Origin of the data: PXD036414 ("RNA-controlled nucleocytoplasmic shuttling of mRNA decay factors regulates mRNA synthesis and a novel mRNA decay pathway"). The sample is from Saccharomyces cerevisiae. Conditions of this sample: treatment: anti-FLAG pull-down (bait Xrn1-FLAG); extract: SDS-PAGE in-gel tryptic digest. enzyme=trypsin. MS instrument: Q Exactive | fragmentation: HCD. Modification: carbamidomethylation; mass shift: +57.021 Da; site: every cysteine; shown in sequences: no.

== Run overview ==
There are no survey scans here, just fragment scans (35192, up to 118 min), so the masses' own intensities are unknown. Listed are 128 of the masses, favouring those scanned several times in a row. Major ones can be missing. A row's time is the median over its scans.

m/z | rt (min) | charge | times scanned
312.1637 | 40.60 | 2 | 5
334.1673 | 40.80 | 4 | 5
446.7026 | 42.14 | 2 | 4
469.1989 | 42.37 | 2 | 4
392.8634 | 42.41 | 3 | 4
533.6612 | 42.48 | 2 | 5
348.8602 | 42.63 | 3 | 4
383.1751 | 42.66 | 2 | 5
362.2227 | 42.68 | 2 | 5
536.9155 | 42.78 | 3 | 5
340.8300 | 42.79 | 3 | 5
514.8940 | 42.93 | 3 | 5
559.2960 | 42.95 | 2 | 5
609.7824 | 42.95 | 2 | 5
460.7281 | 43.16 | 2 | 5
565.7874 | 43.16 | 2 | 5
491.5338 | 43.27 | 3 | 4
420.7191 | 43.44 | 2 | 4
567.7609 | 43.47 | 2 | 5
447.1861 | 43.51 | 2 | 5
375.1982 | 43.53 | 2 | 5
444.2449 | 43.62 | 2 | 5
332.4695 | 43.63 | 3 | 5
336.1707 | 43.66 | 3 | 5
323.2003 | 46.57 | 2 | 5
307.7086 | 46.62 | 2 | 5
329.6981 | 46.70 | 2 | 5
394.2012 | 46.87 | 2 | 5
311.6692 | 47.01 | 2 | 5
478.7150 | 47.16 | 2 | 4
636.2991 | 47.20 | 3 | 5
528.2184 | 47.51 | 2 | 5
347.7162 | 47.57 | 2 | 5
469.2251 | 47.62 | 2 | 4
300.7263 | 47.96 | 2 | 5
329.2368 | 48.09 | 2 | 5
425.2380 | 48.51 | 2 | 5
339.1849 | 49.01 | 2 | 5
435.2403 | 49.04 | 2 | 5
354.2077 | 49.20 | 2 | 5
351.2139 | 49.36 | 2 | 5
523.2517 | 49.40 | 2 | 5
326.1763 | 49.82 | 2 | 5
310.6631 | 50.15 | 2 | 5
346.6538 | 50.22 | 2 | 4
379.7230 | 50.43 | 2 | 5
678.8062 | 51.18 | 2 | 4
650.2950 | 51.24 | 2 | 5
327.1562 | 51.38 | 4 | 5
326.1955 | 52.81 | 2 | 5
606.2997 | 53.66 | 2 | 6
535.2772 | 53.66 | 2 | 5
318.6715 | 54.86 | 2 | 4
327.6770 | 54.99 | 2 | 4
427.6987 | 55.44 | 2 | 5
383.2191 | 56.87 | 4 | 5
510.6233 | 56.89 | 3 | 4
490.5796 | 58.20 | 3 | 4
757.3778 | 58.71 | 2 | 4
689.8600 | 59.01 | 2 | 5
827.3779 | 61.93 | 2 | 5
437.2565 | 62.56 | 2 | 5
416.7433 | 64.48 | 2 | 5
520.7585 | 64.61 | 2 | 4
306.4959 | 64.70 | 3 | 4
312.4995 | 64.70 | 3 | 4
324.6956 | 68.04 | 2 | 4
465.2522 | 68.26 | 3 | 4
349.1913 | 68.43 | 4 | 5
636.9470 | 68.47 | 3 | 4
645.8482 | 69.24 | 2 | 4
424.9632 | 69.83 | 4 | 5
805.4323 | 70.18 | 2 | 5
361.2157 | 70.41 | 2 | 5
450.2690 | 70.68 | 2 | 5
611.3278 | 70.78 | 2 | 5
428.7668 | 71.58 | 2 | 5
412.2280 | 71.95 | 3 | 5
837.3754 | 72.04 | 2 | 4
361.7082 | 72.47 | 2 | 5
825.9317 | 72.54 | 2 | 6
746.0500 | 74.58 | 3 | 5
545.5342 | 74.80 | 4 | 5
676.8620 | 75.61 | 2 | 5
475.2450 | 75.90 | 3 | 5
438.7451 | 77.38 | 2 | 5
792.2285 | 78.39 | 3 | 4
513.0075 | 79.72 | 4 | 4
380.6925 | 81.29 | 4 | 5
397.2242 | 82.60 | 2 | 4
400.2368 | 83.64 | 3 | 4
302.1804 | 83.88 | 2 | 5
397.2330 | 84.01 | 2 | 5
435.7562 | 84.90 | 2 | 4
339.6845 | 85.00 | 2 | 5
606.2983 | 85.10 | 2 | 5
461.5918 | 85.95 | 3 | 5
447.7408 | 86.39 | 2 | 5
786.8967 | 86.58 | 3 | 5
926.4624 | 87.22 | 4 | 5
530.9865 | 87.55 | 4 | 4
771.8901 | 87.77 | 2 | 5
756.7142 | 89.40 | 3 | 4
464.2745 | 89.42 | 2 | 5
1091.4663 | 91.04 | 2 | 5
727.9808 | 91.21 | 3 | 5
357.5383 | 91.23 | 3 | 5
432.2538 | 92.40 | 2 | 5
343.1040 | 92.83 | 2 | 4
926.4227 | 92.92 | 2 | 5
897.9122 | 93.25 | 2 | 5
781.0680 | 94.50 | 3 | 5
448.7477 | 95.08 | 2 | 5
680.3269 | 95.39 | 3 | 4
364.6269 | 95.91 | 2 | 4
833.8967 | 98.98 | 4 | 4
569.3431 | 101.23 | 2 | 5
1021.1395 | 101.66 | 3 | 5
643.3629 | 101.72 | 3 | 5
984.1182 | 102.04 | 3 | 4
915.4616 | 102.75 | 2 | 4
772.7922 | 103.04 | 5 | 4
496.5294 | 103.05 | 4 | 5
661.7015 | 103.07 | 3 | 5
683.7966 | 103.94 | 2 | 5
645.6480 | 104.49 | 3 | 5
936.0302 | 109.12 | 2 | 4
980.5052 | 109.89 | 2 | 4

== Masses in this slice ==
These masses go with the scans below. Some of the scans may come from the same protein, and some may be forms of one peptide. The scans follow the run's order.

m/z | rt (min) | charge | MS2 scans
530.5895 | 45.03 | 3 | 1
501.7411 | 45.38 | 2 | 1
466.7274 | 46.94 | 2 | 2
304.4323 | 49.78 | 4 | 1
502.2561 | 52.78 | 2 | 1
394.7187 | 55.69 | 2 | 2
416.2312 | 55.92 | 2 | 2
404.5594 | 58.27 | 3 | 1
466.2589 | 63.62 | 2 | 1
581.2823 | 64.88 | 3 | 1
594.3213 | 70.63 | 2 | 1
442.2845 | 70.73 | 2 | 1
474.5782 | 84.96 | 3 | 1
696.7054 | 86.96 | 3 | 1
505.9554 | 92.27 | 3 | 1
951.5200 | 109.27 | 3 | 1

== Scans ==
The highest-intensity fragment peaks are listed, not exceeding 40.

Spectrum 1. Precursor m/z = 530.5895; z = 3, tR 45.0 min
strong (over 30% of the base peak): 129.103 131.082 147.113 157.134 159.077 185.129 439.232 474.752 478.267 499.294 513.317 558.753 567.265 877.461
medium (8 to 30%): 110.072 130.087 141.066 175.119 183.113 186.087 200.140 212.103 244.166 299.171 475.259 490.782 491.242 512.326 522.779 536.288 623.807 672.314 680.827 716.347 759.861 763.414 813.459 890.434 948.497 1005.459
Peptide candidates:
#1 ASANIQDANDKNNSK: 99%
Source protein: Nucleolar protein NET1 (NET1, P47035)
Ions assigned: 147.11 [y1]; 890.43 [y8]; 1005.46 [y9]; 567.27 [y10(2+)]; 623.81 [y11(2+)]; 680.83 [y12(2+)]; 716.35 [y13(2+)]; 759.86 [y14(2+)]; 159.08 [b2]; 129.10 [y1-H2O]; 130.09 [y1-NH3]; 558.75 [y10-NH3(2+)]; 672.31 [y12-NH3(2+)]; 141.07 [b2-H2O]; 212.10 [b3-H2O]; 439.23 [b5-H2O]; 131.08 [a2]; 299.17 [int ANI]

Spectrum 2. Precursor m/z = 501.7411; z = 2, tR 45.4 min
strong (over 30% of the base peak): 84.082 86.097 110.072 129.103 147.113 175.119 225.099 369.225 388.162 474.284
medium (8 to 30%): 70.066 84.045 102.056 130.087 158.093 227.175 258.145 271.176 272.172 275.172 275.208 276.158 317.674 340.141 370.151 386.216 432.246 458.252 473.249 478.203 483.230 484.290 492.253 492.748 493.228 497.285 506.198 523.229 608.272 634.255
Peptide candidates:
#1 (-17.03)-QQEHQPPR: 99%
Source protein: Nucleolar protein NET1 (NET1, P47035)
Ions assigned: 175.12 [y1]; 272.17 [y2]; 369.23 [y3]; 497.29 [y4]; 317.67 [y5(2+)]; 506.20 [b4]; 634.26 [b5]; 158.09 [y1-NH3]; 84.05 [a1]; 478.20 [a4]; 493.23 [precursor-NH3(2+)]; 523.23 [int QEHQ]; 70.07 [immonium P]; 102.06 [immonium E]; 110.07 [immonium H]

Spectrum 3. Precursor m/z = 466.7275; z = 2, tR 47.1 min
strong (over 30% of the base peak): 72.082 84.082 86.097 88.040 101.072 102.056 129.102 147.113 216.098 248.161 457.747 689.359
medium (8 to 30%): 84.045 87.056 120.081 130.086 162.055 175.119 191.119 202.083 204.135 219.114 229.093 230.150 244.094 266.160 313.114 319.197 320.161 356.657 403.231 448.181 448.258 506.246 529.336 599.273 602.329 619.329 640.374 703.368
Peptide candidates:
#1 NESAQIDR: 95%
Source protein: Nucleolar protein NET1 (NET1, P47035)
Ions assigned: 175.12 [y1]; 403.23 [y3]; 602.33 [y5]; 689.36 [y6]; 244.09 [b2]; 313.11 [b3-H2O]; 87.06 [a1]; 216.10 [a2]; 84.05 [immonium E-H2O]; 86.10 [immonium L/I]; 88.04 [immonium D]; 101.07 [immonium Q]; 102.06 [immonium E]

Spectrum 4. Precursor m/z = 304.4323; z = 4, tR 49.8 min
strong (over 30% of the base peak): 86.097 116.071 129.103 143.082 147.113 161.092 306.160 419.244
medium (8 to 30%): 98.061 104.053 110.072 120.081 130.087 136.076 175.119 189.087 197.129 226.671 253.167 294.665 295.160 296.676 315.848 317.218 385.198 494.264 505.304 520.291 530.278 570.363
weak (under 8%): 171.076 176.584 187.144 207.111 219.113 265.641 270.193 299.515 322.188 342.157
Peptide candidates:
#1 IRPLTETEKK: 90%
Source protein: Nucleolar complex-associated protein 3 (NOC3, Q07896)
Ions assigned: 147.11 [y1]; 505.30 [y4]; 315.85 [y8(3+)]; 270.19 [b2]; 129.10 [y1-H2O]; 130.09 [y1-NH3]; 253.17 [b2-NH3]; 175.12 [b3-H2O(2+)]; 86.10 [immonium L/I]

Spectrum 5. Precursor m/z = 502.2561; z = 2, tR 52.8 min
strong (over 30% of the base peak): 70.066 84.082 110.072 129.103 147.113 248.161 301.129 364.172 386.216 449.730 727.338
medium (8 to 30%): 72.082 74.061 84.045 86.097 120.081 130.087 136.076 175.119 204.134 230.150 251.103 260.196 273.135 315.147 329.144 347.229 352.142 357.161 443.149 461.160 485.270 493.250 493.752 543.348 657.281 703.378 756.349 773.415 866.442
Peptide candidates:
#1 HYCPVVTK: 99%
Source protein: Nucleolar complex-associated protein 3 (NOC3, Q07896)
Ions assigned: 147.11 [y1]; 248.16 [y2]; 347.23 [y3]; 543.35 [y5]; 703.38 [y6]; 866.44 [y7]; 301.13 [b2]; 461.16 [b3]; 657.28 [b5]; 329.14 [b5(2+)]; 756.35 [b6]; 129.10 [y1-H2O]; 130.09 [y1-NH3]; 230.15 [y2-H2O]; 443.15 [b3-H2O]; 273.14 [a2]; 493.25 [precursor-H2O(2+)]; 357.16 [int CPV]; 70.07 [immonium P]; 72.08 [immonium V]; 74.06 [immonium T]; 84.08 [immonium K-NH3]; 110.07 [immonium H]; 136.08 [immonium Y]; 493.75 [precursor-H2O(2+) isotope]

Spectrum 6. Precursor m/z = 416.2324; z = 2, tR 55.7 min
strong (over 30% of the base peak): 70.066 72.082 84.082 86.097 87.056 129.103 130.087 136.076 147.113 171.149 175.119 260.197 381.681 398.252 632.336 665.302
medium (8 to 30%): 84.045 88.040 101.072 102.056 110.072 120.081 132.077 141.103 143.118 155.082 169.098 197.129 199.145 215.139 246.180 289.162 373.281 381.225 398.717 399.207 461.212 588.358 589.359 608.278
Peptide candidates:
#1 NQSEILK: 98%
Source protein: Nucleolar complex-associated protein 3 (NOC3, Q07896)
Ions assigned: 147.11 [y1]; 260.20 [y2]; 373.28 [y3]; 589.36 [y5]; 129.10 [y1-H2O]; 130.09 [y1-NH3]; 87.06 [a1]; 84.05 [immonium E-H2O]; 84.08 [immonium K-NH3]; 86.10 [immonium L/I]; 101.07 [immonium Q]; 102.06 [immonium E]

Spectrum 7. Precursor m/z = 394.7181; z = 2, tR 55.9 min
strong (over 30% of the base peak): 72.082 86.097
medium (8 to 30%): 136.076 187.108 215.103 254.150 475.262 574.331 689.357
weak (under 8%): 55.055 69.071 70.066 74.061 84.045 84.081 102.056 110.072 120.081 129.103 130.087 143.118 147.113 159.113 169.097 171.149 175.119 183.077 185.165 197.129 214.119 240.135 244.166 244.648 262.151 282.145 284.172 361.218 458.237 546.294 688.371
Peptide candidates:
#1 VDVNVSR: 99%
Source protein: Glutamate--tRNA ligase, cytoplasmic (GUS1, P46655)
Ions assigned: 175.12 [y1]; 262.15 [y2]; 361.22 [y3]; 475.26 [y4]; 574.33 [y5]; 689.36 [y6]; 215.10 [b2]; 458.24 [y4-NH3]; 187.11 [a2]; 214.12 [int VN]; 72.08 [immonium V]

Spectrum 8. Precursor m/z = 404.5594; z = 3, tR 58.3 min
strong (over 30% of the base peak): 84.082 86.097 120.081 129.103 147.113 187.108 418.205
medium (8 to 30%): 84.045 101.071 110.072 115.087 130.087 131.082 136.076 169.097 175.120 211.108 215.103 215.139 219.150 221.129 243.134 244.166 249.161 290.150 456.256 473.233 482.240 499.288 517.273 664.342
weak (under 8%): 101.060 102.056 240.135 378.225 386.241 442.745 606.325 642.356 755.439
Peptide candidates:
#1 DVIEIHETKK: 99%
Source protein: Long-chain-fatty-acid--CoA ligase 3 (FAA3, P39002)
Ions assigned: 147.11 [y1]; 642.36 [y5]; 755.44 [y6]; 378.23 [y6(2+)]; 442.75 [y7(2+)]; 499.29 [y8(2+)]; 215.10 [b2]; 129.10 [y1-H2O]; 130.09 [y1-NH3]; 187.11 [a2]; 84.05 [immonium E-H2O]; 84.08 [immonium K-NH3]; 86.10 [immonium L/I]; 102.06 [immonium E]; 110.07 [immonium H]

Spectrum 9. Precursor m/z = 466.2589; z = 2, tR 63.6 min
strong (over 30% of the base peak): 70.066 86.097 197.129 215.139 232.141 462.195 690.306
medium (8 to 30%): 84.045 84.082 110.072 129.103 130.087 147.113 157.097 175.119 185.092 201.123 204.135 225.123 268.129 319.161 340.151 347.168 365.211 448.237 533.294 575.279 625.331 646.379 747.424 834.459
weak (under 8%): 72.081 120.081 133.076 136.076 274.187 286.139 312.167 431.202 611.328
Peptide candidates:
#1 PSTLTIN(+0.98)GK: 99%
Source protein: Glutamate--tRNA ligase, cytoplasmic (GUS1, P46655)
Ions assigned: 147.11 [y1]; 204.14 [y2]; 319.16 [y3]; 533.29 [y5]; 646.38 [y6]; 747.42 [y7]; 834.46 [y8]; 185.09 [b2]; 286.14 [b3]; 129.10 [y1-H2O]; 130.09 [y1-NH3]; 365.21 [y7-H2O(2+)]; 268.13 [b3-H2O]; 157.10 [a2]; 197.13 [int TL-H2O]; 215.14 [int TL]; 70.07 [immonium P]; 84.08 [immonium K-NH3]; 86.10 [immonium L/I]

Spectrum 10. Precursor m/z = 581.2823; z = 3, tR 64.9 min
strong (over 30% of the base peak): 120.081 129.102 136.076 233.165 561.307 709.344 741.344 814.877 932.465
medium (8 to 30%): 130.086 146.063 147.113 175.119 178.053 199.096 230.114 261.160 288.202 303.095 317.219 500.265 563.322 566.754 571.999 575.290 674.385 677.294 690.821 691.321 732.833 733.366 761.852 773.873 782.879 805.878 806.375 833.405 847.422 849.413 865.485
Peptide candidates:
#1 IFTEEM(+15.99)KNGTEEGLK: 99%
Source protein: Glutamate--tRNA ligase, cytoplasmic (GUS1, P46655)
Ions assigned: 147.11 [y1]; 317.22 [y3]; 847.42 [y8]; 690.82 [y12(2+)]; 741.34 [y13(2+)]; 814.88 [y14(2+)]; 261.16 [b2]; 129.10 [y1-H2O]; 130.09 [y1-NH3]; 709.34 [y13-CH4SO(2+)]; 782.88 [y14-CH4SO(2+)]; 805.88 [y14-H2O(2+)]; 233.17 [a2]; 120.08 [immonium F]; 691.32 [y12(2+) isotope]; 806.38 [y14-H2O(2+) isotope]

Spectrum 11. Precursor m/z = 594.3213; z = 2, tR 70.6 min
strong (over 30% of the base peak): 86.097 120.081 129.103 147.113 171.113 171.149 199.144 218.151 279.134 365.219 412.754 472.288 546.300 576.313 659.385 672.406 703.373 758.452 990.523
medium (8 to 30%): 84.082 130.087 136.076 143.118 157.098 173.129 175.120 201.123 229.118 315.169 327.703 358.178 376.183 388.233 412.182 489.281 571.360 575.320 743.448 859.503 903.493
Peptide candidates:
#1 VGDGTVLGTGVGR: 99%
Source protein: Ribonuclease 3 (RNT1, Q02555)
Ions assigned: 175.12 [y1]; 388.23 [y4]; 489.28 [y5]; 546.30 [y6]; 659.39 [y7]; 758.45 [y8]; 859.50 [y9]; 157.10 [b2]; 412.18 [b5-H2O]; 129.10 [a2]; 315.17 [int GTGV]; 86.10 [immonium L/I]

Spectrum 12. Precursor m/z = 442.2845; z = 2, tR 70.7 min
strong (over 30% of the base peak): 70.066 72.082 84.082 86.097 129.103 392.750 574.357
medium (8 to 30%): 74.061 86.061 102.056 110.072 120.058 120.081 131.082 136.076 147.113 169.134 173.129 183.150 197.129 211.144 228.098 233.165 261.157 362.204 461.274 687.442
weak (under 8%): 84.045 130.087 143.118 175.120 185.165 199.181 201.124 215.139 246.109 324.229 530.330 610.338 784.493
Peptide candidates:
#1 VPILVTNK: 99%
Source protein: U3 small nucleolar RNA-associated protein 18 (UTP18, P40362)
Ions assigned: 147.11 [y1]; 261.16 [y2]; 362.20 [y3]; 461.27 [y4]; 574.36 [y5]; 687.44 [y6]; 784.49 [y7]; 392.75 [y7(2+)]; 197.13 [b2]; 129.10 [y1-H2O]; 130.09 [y1-NH3]; 169.13 [a2]; 173.13 [int VT-CO]; 183.15 [int PI-CO]; 201.12 [int VT]; 211.14 [int PI]; 324.23 [int PIL]; 70.07 [immonium P]; 72.08 [immonium V]; 74.06 [immonium T]; 84.08 [immonium K-NH3]; 86.10 [immonium L/I]

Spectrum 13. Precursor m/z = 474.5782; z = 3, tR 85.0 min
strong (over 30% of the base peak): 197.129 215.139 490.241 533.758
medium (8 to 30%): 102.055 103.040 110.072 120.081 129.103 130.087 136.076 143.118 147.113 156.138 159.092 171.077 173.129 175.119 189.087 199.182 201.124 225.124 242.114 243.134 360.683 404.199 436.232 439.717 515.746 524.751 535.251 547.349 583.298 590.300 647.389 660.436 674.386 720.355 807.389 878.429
Peptide candidates:
#1 ELISTASHFNFR: 99%
Source protein: Nucleolar complex-associated protein 3 (NOC3, Q07896)
Ions assigned: 175.12 [y1]; 436.23 [y3]; 583.30 [y4]; 720.36 [y5]; 360.68 [y5(2+)]; 807.39 [y6]; 404.20 [y6(2+)]; 878.43 [y7]; 439.72 [y7(2+)]; 490.24 [y8(2+)]; 533.76 [y9(2+)]; 590.30 [y10(2+)]; 243.13 [b2]; 524.75 [y9-H2O(2+)]; 225.12 [b2-H2O]; 102.06 [a1]; 215.14 [a2]; 171.08 [int ST-H2O]; 173.13 [int IS-CO]; 189.09 [int ST]; 201.12 [int IS]; 110.07 [immonium H]; 120.08 [immonium F]

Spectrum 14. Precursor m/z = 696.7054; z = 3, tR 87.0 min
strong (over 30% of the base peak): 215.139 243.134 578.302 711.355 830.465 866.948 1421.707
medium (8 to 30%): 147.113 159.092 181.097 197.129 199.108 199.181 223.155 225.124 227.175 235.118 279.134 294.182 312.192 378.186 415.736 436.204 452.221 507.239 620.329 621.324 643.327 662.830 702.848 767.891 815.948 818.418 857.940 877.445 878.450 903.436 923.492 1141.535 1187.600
Peptide candidates:
#1 EILPTIPHNDQPILASSDK: 99%
Source protein: Nucleolar protein NET1 (NET1, P47035)
Ions assigned: 147.11 [y1]; 436.20 [y4]; 507.24 [y5]; 620.33 [y6]; 830.47 [y8]; 415.74 [y8(2+)]; 1187.60 [y11]; 662.83 [y12(2+)]; 1421.71 [y13]; 711.36 [y13(2+)]; 767.89 [y14(2+)]; 818.42 [y15(2+)]; 866.95 [y16(2+)]; 578.30 [y16(3+)]; 923.49 [y17(2+)]; 243.13 [b2]; 702.85 [y13-NH3(2+)]; 857.94 [y16-H2O(2+)]; 225.12 [b2-H2O]; 215.14 [a2]; 181.10 [int PT-H2O]; 199.11 [int PT]; 199.18 [int IL-CO]; 227.18 [int IL]; 235.12 [int PH]; 294.18 [int LPT-H2O]; 312.19 [int LPT]

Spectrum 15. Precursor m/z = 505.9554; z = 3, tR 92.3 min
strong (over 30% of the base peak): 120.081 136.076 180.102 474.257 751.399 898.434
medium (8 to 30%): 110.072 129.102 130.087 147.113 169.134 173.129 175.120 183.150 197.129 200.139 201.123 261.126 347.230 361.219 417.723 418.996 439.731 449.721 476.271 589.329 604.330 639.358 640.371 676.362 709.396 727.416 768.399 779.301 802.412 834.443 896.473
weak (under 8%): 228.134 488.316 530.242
Peptide candidates:
#1 VRPSLSSLSDLVSR: 90%
Source protein: Nucleolar protein NET1 (NET1, P47035)
Ions assigned: 175.12 [y1]; 361.22 [y3]; 589.33 [y5]; 676.36 [y6]; 640.37 [b6]; 727.42 [b7]; 709.40 [b7-H2O]

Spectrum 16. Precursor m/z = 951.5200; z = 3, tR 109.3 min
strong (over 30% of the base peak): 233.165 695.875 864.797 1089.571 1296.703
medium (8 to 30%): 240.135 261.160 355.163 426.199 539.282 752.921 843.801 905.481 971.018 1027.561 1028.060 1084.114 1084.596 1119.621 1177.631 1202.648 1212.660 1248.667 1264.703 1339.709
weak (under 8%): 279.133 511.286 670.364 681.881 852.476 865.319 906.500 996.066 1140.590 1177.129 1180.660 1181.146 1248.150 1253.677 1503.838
Peptide candidates:
#1 FLPAADALLEM(+15.99)IVLHLPSPVTAQAYR: 99%
Source protein: Elongation factor 2 (EFT1, P32324)
Ions assigned: 905.48 [y8]; 1089.57 [y10]; 1202.65 [y11]; 1339.71 [y12]; 670.36 [y12(2+)]; 906.50 [y16(2+)]; 971.02 [y17(2+)]; 1027.56 [y18(2+)]; 1084.11 [y19(2+)]; 1119.62 [y20(2+)]; 1177.13 [y21(2+)]; 1212.66 [y22(2+)]; 1248.15 [y23(2+)]; 1296.70 [y24(2+)]; 864.80 [y24(3+)]; 261.16 [b2]; 1180.66 [y22-CH4SO(2+)]; 1264.70 [y24-CH4SO(2+)]; 233.17 [a2]; 240.14 [int PAA]; 355.16 [int PAAD]; 426.20 [int PAADA]; 539.28 [int PAADAL]; 1177.63 [y21(2+) isotope]

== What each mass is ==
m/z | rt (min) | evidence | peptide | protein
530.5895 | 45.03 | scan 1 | ASANIQDANDKNNSK | NET1
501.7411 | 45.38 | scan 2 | (-17.03)-QQEHQPPR | NET1
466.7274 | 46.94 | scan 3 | NESAQIDR | NET1
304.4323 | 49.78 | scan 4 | IRPLTETEKK | NOC3
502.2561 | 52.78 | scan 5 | HYCPVVTK | NOC3
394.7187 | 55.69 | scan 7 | VDVNVSR | GUS1
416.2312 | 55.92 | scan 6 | NQSEILK | NOC3
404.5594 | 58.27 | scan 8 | DVIEIHETKK | FAA3
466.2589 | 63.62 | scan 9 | PSTLTIN(+0.98)GK | GUS1
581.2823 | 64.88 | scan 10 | IFTEEM(+15.99)KNGTEEGLK | GUS1
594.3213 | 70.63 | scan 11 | VGDGTVLGTGVGR | RNT1
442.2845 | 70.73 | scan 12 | VPILVTNK | UTP18
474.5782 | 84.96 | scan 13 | ELISTASHFNFR | NOC3
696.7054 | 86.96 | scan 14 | EILPTIPHNDQPILASSDK | NET1
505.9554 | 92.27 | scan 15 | VRPSLSSLSDLVSR | NET1
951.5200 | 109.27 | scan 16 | FLPAADALLEM(+15.99)IVLHLPSPVTAQAYR | EFT1

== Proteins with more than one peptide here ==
- Scans 1, 2, 3, 14 and 15: 5 peptides of Nucleolar protein NET1 (NET1, P47035). These scans cover residues 487-494, 542-560, 856-863, 898-912 and 1079-1092 of its 1189 residues.
- Scans 4, 5, 6 and 13: 4 peptides of Nucleolar complex-associated protein 3 (NOC3, Q07896). These scans cover residues 194-203, 258-269, 402-408 and 642-649 of its 663 residues.
- Scans 7, 9 and 10: 3 peptides of Glutamate--tRNA ligase, cytoplasmic (GUS1, P46655). These scans cover residues 2-10, 142-148 and 326-340 of its 708 residues.